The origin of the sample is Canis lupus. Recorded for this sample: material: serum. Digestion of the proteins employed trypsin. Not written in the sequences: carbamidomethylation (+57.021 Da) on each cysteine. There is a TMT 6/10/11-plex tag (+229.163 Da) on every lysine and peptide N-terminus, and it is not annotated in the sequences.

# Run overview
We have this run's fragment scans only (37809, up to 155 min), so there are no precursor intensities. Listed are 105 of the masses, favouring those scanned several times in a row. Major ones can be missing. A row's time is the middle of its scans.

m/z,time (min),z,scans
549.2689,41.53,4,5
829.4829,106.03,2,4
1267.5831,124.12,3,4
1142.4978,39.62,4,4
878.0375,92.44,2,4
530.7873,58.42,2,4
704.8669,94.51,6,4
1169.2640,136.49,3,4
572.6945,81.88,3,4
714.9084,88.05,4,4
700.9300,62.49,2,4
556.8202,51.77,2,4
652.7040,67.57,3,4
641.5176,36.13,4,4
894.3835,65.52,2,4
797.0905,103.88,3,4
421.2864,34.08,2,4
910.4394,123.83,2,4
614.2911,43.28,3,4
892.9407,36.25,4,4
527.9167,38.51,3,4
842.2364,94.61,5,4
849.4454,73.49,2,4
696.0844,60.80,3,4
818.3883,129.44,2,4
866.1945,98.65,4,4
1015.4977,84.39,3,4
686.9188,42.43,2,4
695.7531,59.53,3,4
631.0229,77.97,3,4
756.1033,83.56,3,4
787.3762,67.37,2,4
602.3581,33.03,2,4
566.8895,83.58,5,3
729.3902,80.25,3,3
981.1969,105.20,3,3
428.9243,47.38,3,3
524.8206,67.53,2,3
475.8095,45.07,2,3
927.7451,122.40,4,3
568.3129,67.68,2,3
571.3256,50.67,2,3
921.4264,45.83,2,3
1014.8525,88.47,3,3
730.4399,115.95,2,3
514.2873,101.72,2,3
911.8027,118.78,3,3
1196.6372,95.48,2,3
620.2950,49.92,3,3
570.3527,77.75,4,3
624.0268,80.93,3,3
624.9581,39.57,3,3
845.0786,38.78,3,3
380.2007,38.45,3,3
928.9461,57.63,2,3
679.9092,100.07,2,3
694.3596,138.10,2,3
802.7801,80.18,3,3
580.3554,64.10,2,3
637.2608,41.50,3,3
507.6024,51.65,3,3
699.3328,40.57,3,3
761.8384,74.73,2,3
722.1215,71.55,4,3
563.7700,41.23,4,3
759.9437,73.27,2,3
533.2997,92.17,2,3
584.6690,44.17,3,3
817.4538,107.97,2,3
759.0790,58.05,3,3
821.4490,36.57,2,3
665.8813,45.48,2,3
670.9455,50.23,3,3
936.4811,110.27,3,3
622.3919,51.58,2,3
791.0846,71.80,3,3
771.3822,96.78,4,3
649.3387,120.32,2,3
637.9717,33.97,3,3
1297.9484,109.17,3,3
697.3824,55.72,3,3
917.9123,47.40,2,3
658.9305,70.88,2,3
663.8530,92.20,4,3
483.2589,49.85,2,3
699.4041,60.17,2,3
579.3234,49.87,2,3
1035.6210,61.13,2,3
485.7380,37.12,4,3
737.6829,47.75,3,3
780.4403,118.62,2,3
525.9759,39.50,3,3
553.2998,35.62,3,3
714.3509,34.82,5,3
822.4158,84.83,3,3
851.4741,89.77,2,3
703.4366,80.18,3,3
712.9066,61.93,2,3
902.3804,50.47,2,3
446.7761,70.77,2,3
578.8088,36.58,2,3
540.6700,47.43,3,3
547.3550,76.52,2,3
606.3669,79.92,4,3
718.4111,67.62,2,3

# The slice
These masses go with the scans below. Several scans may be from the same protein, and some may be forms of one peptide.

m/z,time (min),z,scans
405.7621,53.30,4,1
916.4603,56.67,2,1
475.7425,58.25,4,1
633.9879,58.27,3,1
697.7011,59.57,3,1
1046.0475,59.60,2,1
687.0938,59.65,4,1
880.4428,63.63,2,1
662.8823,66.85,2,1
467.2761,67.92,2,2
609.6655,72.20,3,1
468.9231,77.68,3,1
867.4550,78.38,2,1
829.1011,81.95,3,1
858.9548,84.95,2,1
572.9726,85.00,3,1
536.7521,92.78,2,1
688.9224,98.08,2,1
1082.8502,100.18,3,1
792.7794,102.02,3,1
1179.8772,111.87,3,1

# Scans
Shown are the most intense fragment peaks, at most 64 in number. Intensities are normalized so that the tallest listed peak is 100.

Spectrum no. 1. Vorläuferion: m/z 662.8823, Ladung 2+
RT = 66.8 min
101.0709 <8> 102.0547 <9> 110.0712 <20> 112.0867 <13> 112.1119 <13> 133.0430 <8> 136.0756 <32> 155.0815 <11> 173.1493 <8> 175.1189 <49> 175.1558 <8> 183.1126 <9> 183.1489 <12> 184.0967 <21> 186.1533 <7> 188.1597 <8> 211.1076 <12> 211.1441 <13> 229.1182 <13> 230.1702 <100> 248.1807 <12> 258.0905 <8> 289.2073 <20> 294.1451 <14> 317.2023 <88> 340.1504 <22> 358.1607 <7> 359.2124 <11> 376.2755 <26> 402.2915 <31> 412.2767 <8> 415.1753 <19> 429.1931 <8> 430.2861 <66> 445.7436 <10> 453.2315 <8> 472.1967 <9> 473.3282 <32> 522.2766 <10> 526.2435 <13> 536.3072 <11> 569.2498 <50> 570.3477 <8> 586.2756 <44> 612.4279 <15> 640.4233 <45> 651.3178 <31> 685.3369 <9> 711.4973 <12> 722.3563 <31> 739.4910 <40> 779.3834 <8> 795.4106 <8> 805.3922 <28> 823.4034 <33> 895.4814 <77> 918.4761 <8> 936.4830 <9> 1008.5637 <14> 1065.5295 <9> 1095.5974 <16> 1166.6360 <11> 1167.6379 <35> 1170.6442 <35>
Fragment assignments: 175.1189 (y1); 586.2756 (y5); 895.4814 (y8); 1008.5637 (y9); 317.2023 (b1); 430.2861 (b2); 640.4233 (b4); 739.4910 (b5); 415.1753 (y3-NH3); 472.1967 (y4-NH3); 569.2498 (y5-NH3); 412.2767 (b2-H2O); 289.2073 (a1); 402.2915 (a2); 612.4279 (a4); 711.4973 (a5); 155.0815 (int(PG)); 183.1489 (int(LP-CO)); 211.1441 (int(LP)); 258.0905 (int(PC)); 112.0867 (imm(R-NH3)); 133.0430 (imm(C(cam))); 230.1702 (tag ion)
Peptide call: SLPIVPGPCR, probability 0.99
From: Protein AMBP (AMBP, A0A8I3RV60)

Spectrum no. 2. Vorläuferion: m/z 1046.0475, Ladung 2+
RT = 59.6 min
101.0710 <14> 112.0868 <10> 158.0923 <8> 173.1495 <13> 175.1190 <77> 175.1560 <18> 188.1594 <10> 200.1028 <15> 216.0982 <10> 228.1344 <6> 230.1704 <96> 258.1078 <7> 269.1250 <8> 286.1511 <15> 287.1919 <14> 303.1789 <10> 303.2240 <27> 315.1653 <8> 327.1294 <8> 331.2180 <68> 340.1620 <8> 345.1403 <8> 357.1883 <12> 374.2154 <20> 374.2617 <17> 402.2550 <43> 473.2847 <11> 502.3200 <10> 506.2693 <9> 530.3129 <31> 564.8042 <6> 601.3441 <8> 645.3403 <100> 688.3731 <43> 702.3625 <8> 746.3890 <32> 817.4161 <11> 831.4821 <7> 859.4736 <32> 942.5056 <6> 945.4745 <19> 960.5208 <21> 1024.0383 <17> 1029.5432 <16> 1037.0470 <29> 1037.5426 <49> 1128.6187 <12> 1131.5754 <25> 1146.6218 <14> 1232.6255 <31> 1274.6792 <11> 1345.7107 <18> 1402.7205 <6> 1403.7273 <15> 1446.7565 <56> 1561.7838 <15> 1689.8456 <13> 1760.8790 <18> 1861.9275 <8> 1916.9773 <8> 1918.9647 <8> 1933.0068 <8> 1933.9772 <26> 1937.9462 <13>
Fragment assignments: 175.1190 (y1); 303.1789 (y2); 374.2154 (y3); 473.2847 (y4); 601.3441 (y5); 688.3731 (y6); 817.4161 (y7); 945.4745 (y8); 1131.5754 (y10); 1232.6255 (y11); 1345.7107 (y12); 1446.7565 (y13); 1561.7838 (y14); 1689.8456 (y15); 1760.8790 (y16); 331.2180 (b1); 402.2550 (b2); 530.3129 (b3); 645.3403 (b4); 746.3890 (b5); 859.4736 (b6); 960.5208 (b7); 1146.6218 (b9); 1274.6792 (b10); 1403.7273 (b11); 1916.9773 (b16); 158.0923 (y1-NH3); 286.1511 (y2-NH3); 357.1883 (y3-NH3); 942.5056 (b7-H2O); 1029.5432 (b8-H2O); 1128.6187 (b9-H2O); 303.2240 (a1); 374.2617 (a2); 502.3200 (a3); 831.4821 (a6); 1037.0470 (prec-H2O^2); 1037.5426 (prec-NH3^2); 200.1028 (int(AQ)); 216.0982 (int(SQ)); 228.1344 (int(VQ)); 258.1078 (int(QE)); 315.1653 (int(SVQ)); 327.1294 (int(QDT-H2O)); 345.1403 (int(QDT)); 101.0710 (imm(Q)); 112.0868 (imm(R-NH3)); 230.1704 (tag ion)
Peptide call: TAQDTLTSVQESQVAQR, probability 0.99
From: Apolipoprotein C-III (APOC3, P12279)

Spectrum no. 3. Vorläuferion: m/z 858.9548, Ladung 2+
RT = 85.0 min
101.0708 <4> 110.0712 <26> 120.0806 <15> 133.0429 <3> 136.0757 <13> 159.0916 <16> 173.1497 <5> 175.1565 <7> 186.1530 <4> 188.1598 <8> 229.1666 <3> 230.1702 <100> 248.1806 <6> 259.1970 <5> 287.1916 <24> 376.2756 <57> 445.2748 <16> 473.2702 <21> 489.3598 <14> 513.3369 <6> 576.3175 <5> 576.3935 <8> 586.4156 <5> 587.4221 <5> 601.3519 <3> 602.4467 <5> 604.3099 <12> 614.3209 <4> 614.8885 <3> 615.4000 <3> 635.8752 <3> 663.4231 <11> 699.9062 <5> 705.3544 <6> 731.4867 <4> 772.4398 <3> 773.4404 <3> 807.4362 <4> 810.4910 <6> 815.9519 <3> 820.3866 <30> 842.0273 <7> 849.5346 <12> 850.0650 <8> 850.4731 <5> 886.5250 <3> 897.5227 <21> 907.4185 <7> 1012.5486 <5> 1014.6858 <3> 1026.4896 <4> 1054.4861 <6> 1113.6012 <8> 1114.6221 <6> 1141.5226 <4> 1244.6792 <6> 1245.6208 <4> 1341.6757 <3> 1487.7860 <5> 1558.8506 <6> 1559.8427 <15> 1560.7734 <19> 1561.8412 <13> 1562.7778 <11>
Fragment assignments: 376.2756 (y1); 489.3598 (y2); 576.3935 (y3); 663.4231 (y4); 810.4910 (y5); 897.5227 (y6); 1012.5486 (y7); 1113.6012 (y8); 287.1916 (b1); 473.2702 (b2); 604.3099 (b3); 705.3544 (b4); 820.3866 (b5); 907.4185 (b6); 1054.4861 (b7); 1141.5226 (b8); 259.1970 (a1); 445.2748 (a2); 576.3175 (a3); 1026.4896 (a7); 120.0806 (imm(F)); 159.0916 (imm(W)); 230.1702 (tag ion)
Peptide call: GWMTDSFSSLK, probability 0.99
From: Apolipoprotein C-III (APOC3, P12279)

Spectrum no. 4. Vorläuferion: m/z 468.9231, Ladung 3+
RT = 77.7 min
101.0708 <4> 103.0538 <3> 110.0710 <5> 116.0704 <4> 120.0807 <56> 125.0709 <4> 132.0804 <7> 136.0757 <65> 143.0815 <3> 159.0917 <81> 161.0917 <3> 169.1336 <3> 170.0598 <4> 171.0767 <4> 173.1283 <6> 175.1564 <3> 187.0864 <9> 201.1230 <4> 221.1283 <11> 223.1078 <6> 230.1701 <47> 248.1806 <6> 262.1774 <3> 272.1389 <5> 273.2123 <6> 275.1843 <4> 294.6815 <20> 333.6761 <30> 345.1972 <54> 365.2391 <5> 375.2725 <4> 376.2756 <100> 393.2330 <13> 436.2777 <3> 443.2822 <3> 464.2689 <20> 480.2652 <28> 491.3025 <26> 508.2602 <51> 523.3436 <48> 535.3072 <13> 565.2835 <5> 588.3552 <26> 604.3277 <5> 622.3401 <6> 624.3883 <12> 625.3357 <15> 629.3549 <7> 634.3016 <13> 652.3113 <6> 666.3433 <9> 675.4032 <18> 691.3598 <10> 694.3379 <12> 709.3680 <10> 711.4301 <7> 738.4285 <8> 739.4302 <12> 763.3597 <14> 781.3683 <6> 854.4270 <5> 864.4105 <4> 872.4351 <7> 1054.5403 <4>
Fragment assignments: 376.2756 (y1); 523.3436 (y2); 262.1774 (y2^2); 624.3883 (y3); 711.4301 (y4); 345.1972 (b1); 508.2602 (b2); 694.3379 (b3); 781.3683 (b4); 763.3597 (b4-H2O); 864.4105 (b5-H2O); 480.2652 (a2); 666.3433 (a3); 120.0807 (imm(F)); 136.0757 (imm(Y)); 159.0917 (imm(W)); 230.1701 (tag ion)
Peptide call: DYWSTFK, probability 0.99
From: a variant or close relative of Apolipoprotein C-III (APOC3, P12279)
Probable co-eluting peptide: YAASSYLSLTPDK, 4+, precursor 469.26. Ions: 464.2689 (b2); 491.3025 (y2); 535.3072 (b3); 588.3552 (y3); 622.3401 (b4); 709.3680 (b5); 872.4351 (b6)

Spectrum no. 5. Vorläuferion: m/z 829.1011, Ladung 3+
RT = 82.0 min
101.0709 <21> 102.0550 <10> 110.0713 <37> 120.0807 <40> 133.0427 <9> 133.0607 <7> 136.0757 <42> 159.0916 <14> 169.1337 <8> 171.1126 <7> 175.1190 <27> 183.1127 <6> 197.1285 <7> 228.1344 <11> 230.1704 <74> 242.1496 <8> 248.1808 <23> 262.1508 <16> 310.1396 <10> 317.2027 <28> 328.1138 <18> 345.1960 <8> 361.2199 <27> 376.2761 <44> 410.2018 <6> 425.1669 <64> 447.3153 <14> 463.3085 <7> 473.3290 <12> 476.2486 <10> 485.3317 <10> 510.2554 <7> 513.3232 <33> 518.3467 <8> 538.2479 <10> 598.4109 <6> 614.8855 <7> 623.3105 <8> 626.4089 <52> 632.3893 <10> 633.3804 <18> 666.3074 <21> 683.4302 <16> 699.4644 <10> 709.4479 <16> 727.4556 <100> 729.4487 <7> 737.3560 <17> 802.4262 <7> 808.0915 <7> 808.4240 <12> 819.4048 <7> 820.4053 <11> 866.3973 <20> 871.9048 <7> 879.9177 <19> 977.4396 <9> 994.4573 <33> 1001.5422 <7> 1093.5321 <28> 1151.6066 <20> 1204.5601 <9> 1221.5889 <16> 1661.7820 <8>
Fragment assignments: 175.1190 (y1); 262.1508 (y2); 361.2199 (y3); 476.2486 (y4); 623.3105 (y5); 737.3560 (y6); 866.3973 (y7); 994.4573 (y8); 1093.5321 (y9); 1221.5889 (y10); 1661.7820 (y14); 879.9177 (y15^2); 317.2027 (b1); 513.3232 (b3); 626.4089 (b4); 727.4556 (b5); 1151.6066 (b9); 977.4396 (y8-NH3); 1204.5601 (y10-NH3); 709.4479 (b5-H2O); 485.3317 (a3); 598.4109 (a4); 699.4644 (a5); 169.1337 (int(PV-CO)); 197.1285 (int(PV)); 228.1344 (int(QV)); 242.1496 (int(IQ)); 310.1396 (int(PPD)); 328.1138 (int(PDD)); 425.1669 (int(PPDD)); 538.2479 (int(PPDDI)); 666.3074 (int(PPDDIQ)); 101.0709 (imm(Q)); 102.0550 (imm(E)); 120.0807 (imm(F)); 230.1704 (tag ion)
Peptide call: SPVLTPPDDIQVQENFDVSR, probability 0.99
From: Protein AMBP (AMBP, A0A8I3RV60)

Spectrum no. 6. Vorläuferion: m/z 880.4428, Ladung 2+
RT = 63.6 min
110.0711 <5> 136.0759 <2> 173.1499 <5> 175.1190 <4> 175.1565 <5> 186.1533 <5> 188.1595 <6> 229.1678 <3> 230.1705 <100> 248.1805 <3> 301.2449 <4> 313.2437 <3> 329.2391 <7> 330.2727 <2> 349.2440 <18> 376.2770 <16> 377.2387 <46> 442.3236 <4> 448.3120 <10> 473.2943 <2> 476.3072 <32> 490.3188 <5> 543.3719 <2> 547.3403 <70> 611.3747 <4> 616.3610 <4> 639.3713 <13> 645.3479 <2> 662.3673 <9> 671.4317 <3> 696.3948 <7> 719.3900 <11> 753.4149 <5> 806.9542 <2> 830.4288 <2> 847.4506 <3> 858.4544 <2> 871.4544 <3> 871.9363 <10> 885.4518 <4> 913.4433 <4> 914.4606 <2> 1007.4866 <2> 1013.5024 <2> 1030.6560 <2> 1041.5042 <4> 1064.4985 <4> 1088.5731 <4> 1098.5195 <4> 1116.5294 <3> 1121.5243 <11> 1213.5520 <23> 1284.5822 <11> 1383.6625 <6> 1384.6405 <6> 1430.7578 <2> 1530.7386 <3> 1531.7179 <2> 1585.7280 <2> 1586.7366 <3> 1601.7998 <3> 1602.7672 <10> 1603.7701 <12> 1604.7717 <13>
Fragment assignments: 376.2770 (y1); 490.3188 (y2); 547.3403 (y3); 662.3673 (y4); 719.3900 (y5); 847.4506 (y6); 1007.4866 (y7); 1064.4985 (y8); 1121.5243 (y9); 1284.5822 (y10); 1383.6625 (y11); 377.2387 (b1); 476.3072 (b2); 639.3713 (b3); 696.3948 (b4); 753.4149 (b5); 913.4433 (b6); 1041.5042 (b7); 1098.5195 (b8); 1213.5520 (b9); 473.2943 (y2-NH3); 645.3479 (y4-NH3); 830.4288 (y6-NH3); 349.2440 (a1); 448.3120 (a2); 611.3747 (a3); 885.4518 (a6); 1013.5024 (a7); 871.9363 (prec-NH3^2); 136.0759 (imm(Y)); 230.1705 (tag ion)
Peptide call: FVYGGCQGN(deam)GNK, probability 0.99
From: Protein AMBP (AMBP, A0A8I3RV60)

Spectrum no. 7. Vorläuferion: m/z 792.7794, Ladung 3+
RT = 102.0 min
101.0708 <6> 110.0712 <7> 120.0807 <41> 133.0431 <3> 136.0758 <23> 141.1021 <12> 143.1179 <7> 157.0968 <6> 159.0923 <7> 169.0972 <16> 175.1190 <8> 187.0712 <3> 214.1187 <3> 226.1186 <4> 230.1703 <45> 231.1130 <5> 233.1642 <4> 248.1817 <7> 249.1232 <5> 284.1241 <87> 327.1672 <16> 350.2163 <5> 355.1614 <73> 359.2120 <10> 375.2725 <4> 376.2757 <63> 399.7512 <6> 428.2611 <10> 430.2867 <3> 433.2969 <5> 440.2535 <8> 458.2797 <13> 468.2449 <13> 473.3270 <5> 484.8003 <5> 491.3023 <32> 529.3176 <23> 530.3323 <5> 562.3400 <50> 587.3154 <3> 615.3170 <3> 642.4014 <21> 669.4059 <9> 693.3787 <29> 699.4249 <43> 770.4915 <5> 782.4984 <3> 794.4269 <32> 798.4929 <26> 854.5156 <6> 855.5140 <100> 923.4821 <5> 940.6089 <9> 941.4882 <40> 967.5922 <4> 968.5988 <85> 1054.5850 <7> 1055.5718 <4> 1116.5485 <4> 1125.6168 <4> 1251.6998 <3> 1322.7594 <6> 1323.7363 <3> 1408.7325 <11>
Fragment assignments: 376.2757 (y1); 491.3023 (y2); 562.3400 (y3); 693.3787 (y4); 794.4269 (y5); 941.4882 (y6); 1054.5850 (y7); 1125.6168 (y8); 1408.7325 (y11); 359.2120 (b1); 458.2797 (b2); 529.3176 (b3); 642.4014 (b4); 699.4249 (b5); 798.4929 (b6); 855.5140 (b7); 968.5988 (b8); 1322.7594 (b12); 923.4821 (y6-H2O); 430.2867 (a2); 770.4915 (a6); 141.1021 (int(PA-CO)); 157.0968 (int(GV)); 169.0972 (int(PA)); 187.0712 (int(AD)); 214.1187 (int(GVG)); 231.1130 (int(FT-H2O)); 249.1232 (int(FT)); 284.1241 (int(PAD)); 355.1614 (int(PADA)); 468.2449 (int(PADAI)); 615.3170 (int(PADAIF)); 120.0807 (imm(F)); 230.1703 (tag ion)
Peptide call: EVALGVGIPADAIFTMADK, probability 0.99
From: a variant or close relative of Protein AMBP (AMBP, A0A8I3RV60)

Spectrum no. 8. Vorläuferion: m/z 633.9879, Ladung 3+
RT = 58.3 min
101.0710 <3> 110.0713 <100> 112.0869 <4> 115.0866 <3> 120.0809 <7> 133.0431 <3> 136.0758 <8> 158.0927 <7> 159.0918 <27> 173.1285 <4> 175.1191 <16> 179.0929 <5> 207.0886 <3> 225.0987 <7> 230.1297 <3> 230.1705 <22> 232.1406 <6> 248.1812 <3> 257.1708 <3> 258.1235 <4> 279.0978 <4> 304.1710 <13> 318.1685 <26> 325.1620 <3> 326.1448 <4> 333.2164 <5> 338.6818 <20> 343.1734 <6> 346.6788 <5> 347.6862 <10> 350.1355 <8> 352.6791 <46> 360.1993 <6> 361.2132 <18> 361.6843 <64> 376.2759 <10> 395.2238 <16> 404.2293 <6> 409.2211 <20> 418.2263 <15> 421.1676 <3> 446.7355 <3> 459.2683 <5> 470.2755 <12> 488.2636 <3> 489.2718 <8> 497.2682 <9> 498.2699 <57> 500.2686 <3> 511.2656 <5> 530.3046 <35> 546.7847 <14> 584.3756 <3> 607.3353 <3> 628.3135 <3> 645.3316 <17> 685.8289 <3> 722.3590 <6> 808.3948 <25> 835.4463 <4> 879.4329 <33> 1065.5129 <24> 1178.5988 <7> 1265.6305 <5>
Fragment assignments: 175.1191 (y1); 232.1406 (y2); 360.1993 (y3); 459.2683 (y4); 530.3046 (y5); 645.3316 (y6); 808.3948 (y7); 879.4329 (y8); 1065.5129 (y9); 1178.5988 (y10); 1265.6305 (y11); 361.2132 (b1); 498.2699 (b2); 318.1685 (b3^2); 722.3590 (b4); 361.6843 (b4^2); 835.4463 (b5); 418.2263 (b5^2); 511.2656 (b6^2); 546.7847 (b7^2); 628.3135 (b8^2); 685.8289 (b9^2); 158.0927 (y1-NH3); 343.1734 (y3-NH3); 352.6791 (b4-H2O^2); 409.2211 (b5-H2O^2); 333.2164 (a1); 470.2755 (a2); 607.3353 (a3); 207.0886 (int(HS-H2O)); 225.0987 (int(HS)); 230.1297 (int(WA-CO)); 258.1235 (int(WA)); 279.0978 (int(YD)); 350.1355 (int(AYD)); 101.0710 (imm(Q)); 110.0713 (imm(H)); 112.0869 (imm(R-NH3)); 136.0758 (imm(Y)); 159.0918 (imm(W)); 230.1705 (tag ion)
Peptide call: MHHSLWAYDAVQGR, probability 0.99
From: Protein AMBP (AMBP, A0A8I3RV60)

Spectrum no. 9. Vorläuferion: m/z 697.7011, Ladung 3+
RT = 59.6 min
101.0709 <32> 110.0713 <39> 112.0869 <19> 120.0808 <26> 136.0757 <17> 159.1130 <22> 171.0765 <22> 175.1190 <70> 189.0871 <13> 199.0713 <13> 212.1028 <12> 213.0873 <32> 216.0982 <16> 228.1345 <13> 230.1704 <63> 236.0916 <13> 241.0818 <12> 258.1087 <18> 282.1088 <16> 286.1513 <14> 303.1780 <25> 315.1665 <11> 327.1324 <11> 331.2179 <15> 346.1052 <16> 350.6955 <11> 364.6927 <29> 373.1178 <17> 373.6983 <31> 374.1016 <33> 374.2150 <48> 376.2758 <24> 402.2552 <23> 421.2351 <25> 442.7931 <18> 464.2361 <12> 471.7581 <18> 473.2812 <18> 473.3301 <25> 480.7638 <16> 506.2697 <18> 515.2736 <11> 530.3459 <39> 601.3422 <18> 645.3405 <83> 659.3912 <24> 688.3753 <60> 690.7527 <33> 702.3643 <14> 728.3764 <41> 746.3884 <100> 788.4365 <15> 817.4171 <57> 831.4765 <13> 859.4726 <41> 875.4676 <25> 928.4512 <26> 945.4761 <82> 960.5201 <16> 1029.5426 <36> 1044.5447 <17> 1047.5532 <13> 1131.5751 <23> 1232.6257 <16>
The same neutral mass as scan 2, in a different charge state and at about the same time. The peaks in common include scan 2's y3, y4, y5, y6, y7, y8, y10 and y11.
Fragment assignments: 175.1190 (y1); 303.1780 (y2); 374.2150 (y3); 473.2812 (y4); 601.3422 (y5); 688.3753 (y6); 817.4171 (y7); 945.4761 (y8); 1044.5447 (y9); 1131.5751 (y10); 1232.6257 (y11); 331.2179 (b1); 402.2552 (b2); 645.3405 (b4); 746.3884 (b5); 859.4726 (b6); 960.5201 (b7); 1047.5532 (b8); 286.1513 (y2-NH3); 928.4512 (y8-NH3); 464.2361 (y8-H2O^2); 728.3764 (b5-H2O); 1029.5426 (b8-H2O); 831.4765 (a6); 171.0765 (int(TS-H2O)); 189.0871 (int(TS)); 216.0982 (int(SQ)); 228.1345 (int(VQ)); 258.1087 (int(QE)); 315.1665 (int(SVQ)); 101.0709 (imm(Q)); 112.0869 (imm(R-NH3)); 230.1704 (tag ion)
Peptide call: TAQDTLTSVQESQVAQR, probability 0.99
From: Apolipoprotein C-III (APOC3, P12279)

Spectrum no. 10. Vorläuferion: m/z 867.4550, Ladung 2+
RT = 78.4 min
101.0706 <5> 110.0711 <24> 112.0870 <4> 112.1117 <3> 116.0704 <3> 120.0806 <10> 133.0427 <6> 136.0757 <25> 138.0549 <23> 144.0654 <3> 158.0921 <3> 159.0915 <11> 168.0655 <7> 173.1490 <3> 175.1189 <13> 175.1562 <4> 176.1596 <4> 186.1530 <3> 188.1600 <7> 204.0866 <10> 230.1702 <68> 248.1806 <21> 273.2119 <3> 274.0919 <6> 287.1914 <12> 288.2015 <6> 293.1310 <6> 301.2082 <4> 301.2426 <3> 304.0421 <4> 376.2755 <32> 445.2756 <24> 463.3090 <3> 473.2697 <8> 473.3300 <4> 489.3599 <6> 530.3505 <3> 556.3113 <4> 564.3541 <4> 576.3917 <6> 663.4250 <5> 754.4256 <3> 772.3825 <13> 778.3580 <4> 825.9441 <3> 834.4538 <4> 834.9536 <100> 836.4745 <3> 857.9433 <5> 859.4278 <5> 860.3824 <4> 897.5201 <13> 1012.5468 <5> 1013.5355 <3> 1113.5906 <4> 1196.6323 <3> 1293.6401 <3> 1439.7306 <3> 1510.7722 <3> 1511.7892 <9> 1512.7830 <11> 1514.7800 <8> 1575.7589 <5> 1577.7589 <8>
Fragment assignments: 376.2755 (y1); 489.3599 (y2); 576.3917 (y3); 663.4250 (y4); 897.5201 (y6); 1012.5468 (y7); 1113.5906 (y8); 287.1914 (b1); 473.2697 (b2); 1196.6323 (y9-CH4SO); 556.3113 (b3-CH4SO); 772.3825 (b5-CH4SO); 445.2756 (a2); 834.9536 (prec-CH4SO^2); 857.9433 (prec-H2O^2); 120.0806 (imm(F)); 159.0915 (imm(W)); 230.1702 (tag ion)
Peptide call: GWM(ox)TDSFSSLK via the M+1 peak, probability 0.99
From: Apolipoprotein C-III (APOC3, P12279)

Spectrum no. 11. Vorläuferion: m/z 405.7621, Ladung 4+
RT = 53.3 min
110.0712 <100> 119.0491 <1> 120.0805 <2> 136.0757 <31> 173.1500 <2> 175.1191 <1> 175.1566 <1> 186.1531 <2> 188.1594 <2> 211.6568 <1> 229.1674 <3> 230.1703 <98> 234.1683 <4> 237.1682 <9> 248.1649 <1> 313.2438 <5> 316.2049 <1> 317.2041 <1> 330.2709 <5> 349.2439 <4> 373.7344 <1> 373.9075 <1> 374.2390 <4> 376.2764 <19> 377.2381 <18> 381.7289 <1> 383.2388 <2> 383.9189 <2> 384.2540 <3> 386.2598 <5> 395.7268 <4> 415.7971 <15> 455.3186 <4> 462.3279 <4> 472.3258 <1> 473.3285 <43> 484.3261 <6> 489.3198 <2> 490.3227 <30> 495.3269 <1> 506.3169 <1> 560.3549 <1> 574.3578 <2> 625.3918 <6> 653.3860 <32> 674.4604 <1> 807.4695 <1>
Fragment assignments: 376.2764 (y1); 473.3285 (y2); 237.1682 (y2^2); 415.7971 (y3^2); 484.3261 (y4^2); 377.2381 (b1); 490.3227 (b2); 653.3860 (b3); 395.7268 (b4^2); 574.3578 (b5^2); 383.2388 (b5^3); 455.3186 (y2-H2O); 349.2439 (a1); 462.3279 (a2); 625.3918 (a3); 495.3269 (int(HK)); 110.0712 (imm(H)); 120.0805 (imm(F)); 136.0757 (imm(Y)); 230.1703 (tag ion)
Peptide call: FLYHKPK, probability 0.99
From: Protein AMBP (AMBP, A0A8I3RV60)

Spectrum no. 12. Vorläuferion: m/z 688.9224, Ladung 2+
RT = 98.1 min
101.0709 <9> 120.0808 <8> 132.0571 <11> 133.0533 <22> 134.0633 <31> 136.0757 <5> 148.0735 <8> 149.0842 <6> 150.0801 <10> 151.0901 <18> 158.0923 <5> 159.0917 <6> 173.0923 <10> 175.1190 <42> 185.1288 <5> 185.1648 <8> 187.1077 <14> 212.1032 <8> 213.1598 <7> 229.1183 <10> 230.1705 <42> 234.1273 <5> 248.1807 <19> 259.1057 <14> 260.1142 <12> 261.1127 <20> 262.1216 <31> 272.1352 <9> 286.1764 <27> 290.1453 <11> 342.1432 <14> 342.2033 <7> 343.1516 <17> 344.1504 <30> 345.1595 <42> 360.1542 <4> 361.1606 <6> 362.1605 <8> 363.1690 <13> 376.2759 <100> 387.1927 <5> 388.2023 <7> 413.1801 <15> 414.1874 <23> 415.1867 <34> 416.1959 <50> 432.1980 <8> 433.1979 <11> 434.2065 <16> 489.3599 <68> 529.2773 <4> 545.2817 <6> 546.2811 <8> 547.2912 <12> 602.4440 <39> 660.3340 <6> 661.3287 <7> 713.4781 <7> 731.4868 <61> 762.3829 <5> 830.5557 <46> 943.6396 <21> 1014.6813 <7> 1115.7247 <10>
Fragment assignments: 376.2759 (y1); 489.3599 (y2); 602.4440 (y3); 731.4868 (y4); 830.5557 (y5); 547.2912 (b3); 713.4781 (y4-H2O); 529.2773 (b3-H2O); 342.2033 (int(VEI)); 230.1705 (tag ion)
Peptide call: STEVEILK, probability 0.75
From: PWWP domain containing 3A, DNA repair factor (PWWP3A, A0A8C0QH00), if the peptide is right

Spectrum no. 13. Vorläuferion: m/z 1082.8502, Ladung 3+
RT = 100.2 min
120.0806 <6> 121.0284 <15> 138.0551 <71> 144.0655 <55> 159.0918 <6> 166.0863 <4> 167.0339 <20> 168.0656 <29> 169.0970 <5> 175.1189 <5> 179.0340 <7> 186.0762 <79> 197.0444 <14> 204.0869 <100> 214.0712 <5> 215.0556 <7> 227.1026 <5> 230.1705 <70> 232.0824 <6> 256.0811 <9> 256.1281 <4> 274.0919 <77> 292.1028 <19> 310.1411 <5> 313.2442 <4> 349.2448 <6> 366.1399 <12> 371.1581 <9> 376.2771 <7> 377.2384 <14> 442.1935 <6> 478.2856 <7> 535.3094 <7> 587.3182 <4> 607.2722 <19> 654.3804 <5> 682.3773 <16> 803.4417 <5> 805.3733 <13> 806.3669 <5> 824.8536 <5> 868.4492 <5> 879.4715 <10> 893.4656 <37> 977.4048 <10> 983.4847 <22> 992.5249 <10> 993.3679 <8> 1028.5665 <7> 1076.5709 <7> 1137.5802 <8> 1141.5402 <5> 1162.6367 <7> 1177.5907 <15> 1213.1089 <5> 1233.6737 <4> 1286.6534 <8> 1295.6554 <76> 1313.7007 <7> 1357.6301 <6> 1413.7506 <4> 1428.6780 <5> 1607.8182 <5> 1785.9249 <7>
Fragment assignments: 166.0863 (y1); 607.2722 (y6); 805.3733 (y8); 1162.6367 (y9); 1233.6737 (y10); 1607.8182 (y14); 377.2384 (b1); 478.2856 (b2); 535.3094 (b3); 682.3773 (b4); 868.4492 (b5); 983.4847 (b6); 1357.6301 (b10); 1428.6780 (b11); 1785.9249 (b12); 893.4656 (b12^2); 992.5249 (b14^2); 1076.5709 (b16^2); 1177.5907 (b18^2); 1213.1089 (b19^2); 349.2448 (a1); 654.3804 (a4); 138.0551 (HexNAc fragment); 144.0655 (HexNAc fragment); 168.0656 (HexNAc-2H2O); 186.0762 (HexNAc-H2O); 204.0869 (HexNAc); 274.0919 (NeuAc-H2O); 292.1028 (NeuAc); 366.1399 (HexHexNAc); 1295.6554 (Y0^2); 169.0970 (int(PA)); 256.1281 (int(PAS)); 371.1581 (int(PASD)); 442.1935 (int(PASDA)); 120.0806 (imm(F)); 159.0918 (imm(W)); 230.1705 (tag ion)
Peptide call: FTGFWDSASEAKPTPASDAF and O-linked sugar of composition HexNAc1Hex1NeuAc1 (+656.228 Da), position not fixed by the fragments, probability 0.90
From: Apolipoprotein C-III (APOC3, P12279)

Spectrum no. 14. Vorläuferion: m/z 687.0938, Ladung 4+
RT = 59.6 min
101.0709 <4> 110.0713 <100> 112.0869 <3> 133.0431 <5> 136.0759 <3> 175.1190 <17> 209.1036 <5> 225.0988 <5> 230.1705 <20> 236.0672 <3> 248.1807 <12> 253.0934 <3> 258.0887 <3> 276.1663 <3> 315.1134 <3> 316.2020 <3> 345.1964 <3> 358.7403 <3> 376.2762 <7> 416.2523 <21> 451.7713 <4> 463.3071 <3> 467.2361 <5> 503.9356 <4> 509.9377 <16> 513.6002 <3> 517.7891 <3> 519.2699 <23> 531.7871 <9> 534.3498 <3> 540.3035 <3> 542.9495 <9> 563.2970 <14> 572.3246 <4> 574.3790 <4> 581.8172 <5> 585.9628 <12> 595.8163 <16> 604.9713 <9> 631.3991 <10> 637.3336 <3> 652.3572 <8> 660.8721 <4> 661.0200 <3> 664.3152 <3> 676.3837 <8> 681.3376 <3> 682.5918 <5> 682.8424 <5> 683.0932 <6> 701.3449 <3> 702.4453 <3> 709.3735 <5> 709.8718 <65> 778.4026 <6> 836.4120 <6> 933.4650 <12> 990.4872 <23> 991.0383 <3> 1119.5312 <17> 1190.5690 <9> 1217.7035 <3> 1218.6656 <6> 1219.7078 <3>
Fragment assignments: 175.1190 (y1); 276.1663 (y2); 563.2970 (y5); 676.3837 (y6); 836.4120 (y7); 933.4650 (y8); 467.2361 (y8^2); 990.4872 (y9); 1119.5312 (y10); 1190.5690 (y11); 664.3152 (y12^2); 358.7403 (b2^2); 416.2523 (b3^2); 451.7713 (b4^2); 531.7871 (b5^2); 595.8163 (b6^2); 652.3572 (b7^2); 709.8718 (b8^2); 778.4026 (b9^2); 519.2699 (b9^3); 542.9495 (b10^3); 585.9628 (b11^3); 604.9713 (b12^3); 682.5918 (prec-H2O^4); 682.8424 (prec-NH3^4); 209.1036 (int(HA)); 225.0988 (int(DH-CO)); 253.0934 (int(DH)); 258.0887 (int(PC)); 315.1134 (int(GPC)); 101.0709 (imm(Q)); 110.0713 (imm(H)); 112.0869 (imm(R-NH3)); 133.0431 (imm(C(cam))); 230.1705 (tag ion); 683.0932 (prec-NH3^4 isotope)
Peptide call: KEDACQLDHAEGPCLGMVTR, probability 0.99
From: Protein AMBP (AMBP, A0A8I3RV60)

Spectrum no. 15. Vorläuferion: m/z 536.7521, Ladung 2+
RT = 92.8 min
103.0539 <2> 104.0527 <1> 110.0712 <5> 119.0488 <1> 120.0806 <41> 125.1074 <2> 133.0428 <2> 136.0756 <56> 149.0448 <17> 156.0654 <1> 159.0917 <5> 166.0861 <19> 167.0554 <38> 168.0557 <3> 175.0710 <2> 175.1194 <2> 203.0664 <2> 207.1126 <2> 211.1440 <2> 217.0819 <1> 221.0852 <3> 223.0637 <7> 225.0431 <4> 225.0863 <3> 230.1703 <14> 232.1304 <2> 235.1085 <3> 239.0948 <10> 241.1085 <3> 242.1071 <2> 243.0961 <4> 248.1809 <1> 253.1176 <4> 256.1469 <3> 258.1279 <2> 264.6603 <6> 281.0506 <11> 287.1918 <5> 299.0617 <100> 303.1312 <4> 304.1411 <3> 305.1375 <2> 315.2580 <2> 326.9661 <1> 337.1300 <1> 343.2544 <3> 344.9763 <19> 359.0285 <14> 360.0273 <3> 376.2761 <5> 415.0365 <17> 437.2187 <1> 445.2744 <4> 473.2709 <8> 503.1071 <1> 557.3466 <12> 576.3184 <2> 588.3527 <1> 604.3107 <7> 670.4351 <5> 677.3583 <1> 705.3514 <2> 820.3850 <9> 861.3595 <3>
Relative to scan 3, this peptide measures about 644.41 Da lighter. The peaks in common include that scan's b1, b2, b3, b4 and b5. Shifted by that mass: scan 3's y5 to 166.0861 (y1 here), y6 to 253.1176 (y2 here).
Fragment assignments: 166.0861 (y1); 253.1176 (y2); 287.1918 (b1); 473.2709 (b2); 604.3107 (b3); 705.3514 (b4); 820.3850 (b5); 235.1085 (y2-H2O); 445.2744 (a2); 576.3184 (a3); 677.3583 (a4); 104.0527 (imm(M)); 120.0806 (imm(F)); 159.0917 (imm(W)); 230.1703 (tag ion)
Peptide call: GWMTDSF, probability 0.70
From: Apolipoprotein C-III (APOC3, P12279), if the peptide is right

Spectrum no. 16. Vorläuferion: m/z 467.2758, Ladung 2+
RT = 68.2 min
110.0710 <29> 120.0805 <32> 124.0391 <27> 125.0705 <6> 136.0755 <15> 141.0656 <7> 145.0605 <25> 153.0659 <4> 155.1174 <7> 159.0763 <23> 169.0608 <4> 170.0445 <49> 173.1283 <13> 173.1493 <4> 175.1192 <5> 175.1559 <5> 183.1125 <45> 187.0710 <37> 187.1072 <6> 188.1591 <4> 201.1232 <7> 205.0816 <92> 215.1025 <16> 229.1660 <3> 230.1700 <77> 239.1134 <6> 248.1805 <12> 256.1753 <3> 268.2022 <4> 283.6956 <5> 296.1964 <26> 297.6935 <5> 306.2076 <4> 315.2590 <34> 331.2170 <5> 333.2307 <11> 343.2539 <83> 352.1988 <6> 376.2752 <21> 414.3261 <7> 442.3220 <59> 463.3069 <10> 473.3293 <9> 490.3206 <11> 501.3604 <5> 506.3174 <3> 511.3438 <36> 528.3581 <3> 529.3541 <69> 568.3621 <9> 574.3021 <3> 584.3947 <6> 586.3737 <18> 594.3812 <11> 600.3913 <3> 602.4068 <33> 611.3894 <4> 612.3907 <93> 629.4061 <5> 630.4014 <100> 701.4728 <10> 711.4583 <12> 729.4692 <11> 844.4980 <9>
Fragment assignments: 205.0816 (y2); 343.2539 (b1); 442.3220 (b2); 529.3541 (b3); 630.4014 (b4); 729.4692 (b5); 844.4980 (b6); 187.0710 (y2-H2O); 511.3438 (b3-H2O); 612.3907 (b4-H2O); 711.4583 (b5-H2O); 315.2590 (a1); 414.3261 (a2); 501.3604 (a3); 602.4068 (a4); 701.4728 (a5); 173.1283 (int(TV-CO)); 183.1125 (int(TV-H2O)); 187.1072 (int(VS)); 201.1232 (int(TV)); 215.1025 (int(VD)); 230.1700 (tag ion)
Peptide call: IVSTVDA, probability 0.98
From: Fibrinogen beta chain (A0A8C0RFP0)

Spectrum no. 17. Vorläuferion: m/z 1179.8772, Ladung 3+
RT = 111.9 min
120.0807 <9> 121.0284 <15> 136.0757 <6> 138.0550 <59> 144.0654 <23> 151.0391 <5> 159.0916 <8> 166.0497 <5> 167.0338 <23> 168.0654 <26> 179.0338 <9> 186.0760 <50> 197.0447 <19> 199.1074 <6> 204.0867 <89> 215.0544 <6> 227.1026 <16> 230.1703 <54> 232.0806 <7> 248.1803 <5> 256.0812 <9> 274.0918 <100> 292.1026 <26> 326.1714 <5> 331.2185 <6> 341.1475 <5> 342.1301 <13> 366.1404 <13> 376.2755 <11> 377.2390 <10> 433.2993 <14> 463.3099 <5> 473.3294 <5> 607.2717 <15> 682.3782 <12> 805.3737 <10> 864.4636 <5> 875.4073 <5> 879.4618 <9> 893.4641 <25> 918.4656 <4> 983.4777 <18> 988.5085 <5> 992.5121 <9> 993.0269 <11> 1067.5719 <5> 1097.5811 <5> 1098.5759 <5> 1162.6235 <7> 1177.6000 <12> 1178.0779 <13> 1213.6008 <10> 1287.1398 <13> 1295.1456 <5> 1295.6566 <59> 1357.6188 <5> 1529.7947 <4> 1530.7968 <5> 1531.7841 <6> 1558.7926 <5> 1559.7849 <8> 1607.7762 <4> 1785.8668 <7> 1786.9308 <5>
Fragment assignments: 607.2717 (y6); 805.3737 (y8); 1162.6235 (y9); 377.2390 (b1); 682.3782 (b4); 983.4777 (b6); 1357.6188 (b10); 893.4641 (b12^2); 992.5121 (b14^2); 1177.6000 (b18^2); 1067.5719 (b16-H2O^2); 138.0550 (HexNAc fragment); 144.0654 (HexNAc fragment); 168.0654 (HexNAc-2H2O); 186.0760 (HexNAc-H2O); 204.0867 (HexNAc); 274.0918 (NeuAc-H2O); 292.1026 (NeuAc); 366.1404 (HexHexNAc); 1295.6566 (Y0^2); 199.1074 (int(PT)); 120.0807 (imm(F)); 159.0916 (imm(W)); 230.1703 (tag ion)
Peptide call: FTGFWDSASEAKPTPASDAF, carrying O-linked sugar of composition HexNAc1Hex1NeuAc2 (+947.323 Da) at an undetermined site, probability 0.90
From: Apolipoprotein C-III (APOC3, P12279)

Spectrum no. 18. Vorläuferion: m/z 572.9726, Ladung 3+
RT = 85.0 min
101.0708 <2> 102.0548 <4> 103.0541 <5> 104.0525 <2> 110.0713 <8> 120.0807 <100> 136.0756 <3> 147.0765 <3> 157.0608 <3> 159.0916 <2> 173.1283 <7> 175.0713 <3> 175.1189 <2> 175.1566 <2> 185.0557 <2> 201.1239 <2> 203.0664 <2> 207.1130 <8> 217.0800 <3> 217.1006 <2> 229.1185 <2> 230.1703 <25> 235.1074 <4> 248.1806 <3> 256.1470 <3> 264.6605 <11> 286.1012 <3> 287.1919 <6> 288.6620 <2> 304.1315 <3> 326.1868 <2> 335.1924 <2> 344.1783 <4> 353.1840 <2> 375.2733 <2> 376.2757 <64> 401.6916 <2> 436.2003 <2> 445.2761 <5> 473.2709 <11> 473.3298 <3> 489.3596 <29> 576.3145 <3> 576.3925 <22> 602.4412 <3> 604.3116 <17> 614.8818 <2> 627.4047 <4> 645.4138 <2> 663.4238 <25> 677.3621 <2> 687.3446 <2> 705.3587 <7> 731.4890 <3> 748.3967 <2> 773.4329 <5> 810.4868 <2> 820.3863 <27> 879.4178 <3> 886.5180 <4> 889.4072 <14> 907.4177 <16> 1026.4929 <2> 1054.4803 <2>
Same neutral mass as scan 3, at another charge and at about the same time. The peaks in common include scan 3's b5, b6, b7, y1, y2, y3, y4 and y5.
Fragment assignments: 376.2757 (y1); 489.3596 (y2); 576.3925 (y3); 663.4238 (y4); 810.4868 (y5); 287.1919 (b1); 473.2709 (b2); 604.3116 (b3); 705.3587 (b4); 820.3863 (b5); 907.4177 (b6); 1054.4803 (b7); 645.4138 (y4-H2O); 687.3446 (b4-H2O); 889.4072 (b6-H2O); 445.2761 (a2); 576.3145 (a3); 677.3621 (a4); 879.4178 (a6); 1026.4929 (a7); 147.0765 (int(SS-CO)); 157.0608 (int(SS-H2O)); 173.1283 (int(SL-CO)); 175.0713 (int(SS)); 185.0557 (int(DS-H2O)); 201.1239 (int(SL)); 203.0664 (int(DS)); 207.1130 (int(SF-CO)); 217.0800 (int(TD)); 235.1074 (int(SF)); 104.0525 (imm(M)); 120.0807 (imm(F)); 159.0916 (imm(W)); 230.1703 (tag ion)
Peptide call: GWMTDSFSSLK, probability 0.99
From: Apolipoprotein C-III (APOC3, P12279)

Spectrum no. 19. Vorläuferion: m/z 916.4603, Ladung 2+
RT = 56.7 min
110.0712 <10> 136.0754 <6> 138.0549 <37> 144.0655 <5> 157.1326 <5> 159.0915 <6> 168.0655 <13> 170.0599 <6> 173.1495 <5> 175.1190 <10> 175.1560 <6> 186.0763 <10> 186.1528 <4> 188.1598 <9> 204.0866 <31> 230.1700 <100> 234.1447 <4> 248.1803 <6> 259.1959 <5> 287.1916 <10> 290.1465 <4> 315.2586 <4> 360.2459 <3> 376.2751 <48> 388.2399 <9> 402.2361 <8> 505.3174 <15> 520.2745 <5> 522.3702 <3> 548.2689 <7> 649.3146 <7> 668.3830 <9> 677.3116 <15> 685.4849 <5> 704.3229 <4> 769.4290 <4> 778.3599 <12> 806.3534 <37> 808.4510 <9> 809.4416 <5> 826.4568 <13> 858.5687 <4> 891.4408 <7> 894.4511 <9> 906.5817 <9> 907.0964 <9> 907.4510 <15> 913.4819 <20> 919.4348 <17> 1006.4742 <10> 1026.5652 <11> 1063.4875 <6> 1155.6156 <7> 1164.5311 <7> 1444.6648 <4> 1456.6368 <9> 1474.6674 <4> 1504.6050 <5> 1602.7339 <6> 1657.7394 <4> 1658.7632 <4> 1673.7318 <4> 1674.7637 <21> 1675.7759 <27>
Fragment assignments: 376.2751 (y1); 505.3174 (y2); 668.3830 (y3); 769.4290 (y4); 826.4568 (y5); 913.4819 (y6); 1026.5652 (y7); 1155.6156 (y8); 1444.6648 (y10); 287.1916 (b1); 388.2399 (b2); 548.2689 (b3); 677.3116 (b4); 806.3534 (b5); 919.4348 (b6); 1006.4742 (b7); 1063.4875 (b8); 1164.5311 (b9); 1456.6368 (b11); 808.4510 (y5-H2O); 259.1959 (a1); 360.2459 (a2); 520.2745 (a3); 649.3146 (a4); 778.3599 (a5); 891.4408 (a6); 907.4510 (prec-H2O^2); 136.0754 (imm(Y)); 230.1700 (tag ion)
Peptide call: GTCEEISGTYEK, probability 0.99
From: Protein AMBP (AMBP, A0A8I3RV60)

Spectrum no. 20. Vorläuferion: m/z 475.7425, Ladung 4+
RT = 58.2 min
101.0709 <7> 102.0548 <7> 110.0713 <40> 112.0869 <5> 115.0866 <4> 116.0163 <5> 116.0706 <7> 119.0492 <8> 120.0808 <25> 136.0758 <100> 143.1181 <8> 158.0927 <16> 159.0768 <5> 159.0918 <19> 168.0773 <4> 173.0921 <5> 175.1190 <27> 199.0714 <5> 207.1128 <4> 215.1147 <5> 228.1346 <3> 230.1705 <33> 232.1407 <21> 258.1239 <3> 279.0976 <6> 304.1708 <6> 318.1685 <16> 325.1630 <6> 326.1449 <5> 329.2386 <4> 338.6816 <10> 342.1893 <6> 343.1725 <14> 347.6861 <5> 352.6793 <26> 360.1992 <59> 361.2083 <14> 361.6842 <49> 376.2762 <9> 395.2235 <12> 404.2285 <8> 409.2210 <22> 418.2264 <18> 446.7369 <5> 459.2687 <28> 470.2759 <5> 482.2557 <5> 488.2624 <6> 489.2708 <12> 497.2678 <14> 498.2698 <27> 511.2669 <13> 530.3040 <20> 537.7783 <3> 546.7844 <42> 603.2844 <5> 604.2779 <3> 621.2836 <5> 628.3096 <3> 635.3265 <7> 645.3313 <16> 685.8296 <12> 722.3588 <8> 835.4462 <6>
The same neutral mass as scan 8, in a different charge state and at about the same time. Recurring here: that scan's b7^2, b9^2, y1, y2, y3, y4, y5 and y6.
Fragment assignments: 175.1190 (y1); 232.1407 (y2); 360.1992 (y3); 459.2687 (y4); 530.3040 (y5); 645.3313 (y6); 361.2083 (b1); 498.2698 (b2); 635.3265 (b3); 318.1685 (b3^2); 722.3588 (b4); 361.6842 (b4^2); 835.4462 (b5); 418.2264 (b5^2); 511.2669 (b6^2); 546.7844 (b7^2); 685.8296 (b9^2); 158.0927 (y1-NH3); 215.1147 (y2-NH3); 342.1893 (y3-H2O); 343.1725 (y3-NH3); 352.6793 (b4-H2O^2); 409.2210 (b5-H2O^2); 537.7783 (b7-H2O^2); 470.2759 (a2); 228.1346 (int(VQ)); 258.1239 (int(WA)); 279.0976 (int(YD)); 101.0709 (imm(Q)); 110.0713 (imm(H)); 112.0869 (imm(R-NH3)); 136.0758 (imm(Y)); 159.0918 (imm(W)); 230.1705 (tag ion)
Peptide call: MHHSLWAYDAVQGR, probability 0.99
From: Protein AMBP (AMBP, A0A8I3RV60)

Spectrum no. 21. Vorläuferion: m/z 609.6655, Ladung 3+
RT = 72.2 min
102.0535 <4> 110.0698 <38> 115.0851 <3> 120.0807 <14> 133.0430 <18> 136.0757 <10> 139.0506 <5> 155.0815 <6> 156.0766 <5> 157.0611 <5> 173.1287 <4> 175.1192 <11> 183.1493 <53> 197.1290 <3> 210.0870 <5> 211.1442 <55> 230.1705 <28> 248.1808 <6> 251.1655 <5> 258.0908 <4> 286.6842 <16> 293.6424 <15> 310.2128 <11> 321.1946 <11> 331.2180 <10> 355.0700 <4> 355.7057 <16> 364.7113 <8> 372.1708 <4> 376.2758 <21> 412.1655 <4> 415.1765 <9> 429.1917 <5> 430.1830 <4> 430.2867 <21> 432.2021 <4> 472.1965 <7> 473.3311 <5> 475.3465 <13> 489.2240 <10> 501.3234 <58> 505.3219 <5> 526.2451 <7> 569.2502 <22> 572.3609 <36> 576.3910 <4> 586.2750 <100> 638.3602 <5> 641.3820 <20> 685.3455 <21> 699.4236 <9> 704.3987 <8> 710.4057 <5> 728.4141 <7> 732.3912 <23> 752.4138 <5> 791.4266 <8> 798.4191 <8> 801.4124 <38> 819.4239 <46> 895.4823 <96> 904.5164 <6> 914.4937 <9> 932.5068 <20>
Against scan 1, this peptide measures about 502.22 Da heavier. Shared peaks include scan 1's y1, y5 and y8. Shifted by that mass: that scan's b1 to 819.4239 (b6 here), b2 to 932.5068 (b7 here).
Fragment assignments: 175.1192 (y1); 432.2021 (y3); 489.2240 (y4); 586.2750 (y5); 293.6424 (y5^2); 685.3455 (y6); 895.4823 (y8); 331.2180 (b1); 430.2867 (b2); 501.3234 (b3); 572.3609 (b4); 732.3912 (b5); 819.4239 (b6); 932.5068 (b7); 415.1765 (y3-NH3); 472.1965 (y4-NH3); 569.2502 (y5-NH3); 801.4124 (b6-H2O); 914.4937 (b7-H2O); 473.3311 (a3); 704.3987 (a5); 791.4266 (a6); 904.5164 (a7); 155.0815 (int(PG)); 183.1493 (int(LP-CO)); 197.1290 (int(VP)); 211.1442 (int(LP)); 258.0908 (int(PC)); 310.2128 (int(PIV)); 412.1655 (int(PGPC)); 133.0430 (imm(C(cam))); 230.1705 (tag ion)
Peptide call: TVAACSLPIVPGPCR, probability 0.99
From: Protein AMBP (AMBP, A0A8I3RV60)

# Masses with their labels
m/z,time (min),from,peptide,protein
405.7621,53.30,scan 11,FLYHKPK,AMBP
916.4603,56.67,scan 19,GTCEEISGTYEK,AMBP
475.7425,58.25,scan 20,MHHSLWAYDAVQGR,AMBP
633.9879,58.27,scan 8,MHHSLWAYDAVQGR,AMBP
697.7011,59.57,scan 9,TAQDTLTSVQESQVAQR,APOC3
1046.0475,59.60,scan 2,TAQDTLTSVQESQVAQR,APOC3
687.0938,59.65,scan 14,KEDACQLDHAEGPCLGMVTR,AMBP
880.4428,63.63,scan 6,FVYGGCQGN(deam)GNK,AMBP
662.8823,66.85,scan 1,SLPIVPGPCR,AMBP
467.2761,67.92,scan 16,IVSTVDA,Fibrinogen beta chain (A0A8C0RFP0)
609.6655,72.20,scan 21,TVAACSLPIVPGPCR,AMBP
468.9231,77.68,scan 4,DYWSTFK,a variant or close relative of APOC3
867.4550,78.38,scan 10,GWM(ox)TDSFSSLK via the M+1 peak,APOC3
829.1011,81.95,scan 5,SPVLTPPDDIQVQENFDVSR,AMBP
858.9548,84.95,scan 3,GWMTDSFSSLK,APOC3
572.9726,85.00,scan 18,GWMTDSFSSLK,APOC3
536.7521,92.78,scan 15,GWMTDSF (uncertain),"APOC3, if the peptide is right"
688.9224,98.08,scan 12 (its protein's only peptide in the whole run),STEVEILK (uncertain),"PWWP3A, if the peptide is right (rests on one peptide)"
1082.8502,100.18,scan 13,FTGFWDSASEAKPTPASDAF with O-linked sugar of composition HexNAc1Hex1NeuAc1 (+656.228 Da); the site is not settled,APOC3
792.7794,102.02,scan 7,EVALGVGIPADAIFTMADK,a variant or close relative of AMBP
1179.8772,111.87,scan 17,"FTGFWDSASEAKPTPASDAF, carrying O-linked sugar of composition HexNAc1Hex1NeuAc2 (+947.323 Da) at an undetermined site",APOC3

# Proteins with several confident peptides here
- Scans 1, 5, 6, 7, 8, 11, 14, 19, 20 and 21: 9 peptides of Protein AMBP (AMBP, A0A8I3RV60) or of its close relatives.
- Scans 2, 3, 4, 9, 10, 13, 17 and 18: 4 peptides of Apolipoprotein C-III (APOC3, P12279) or of its close relatives. Scan 15 may belong here too.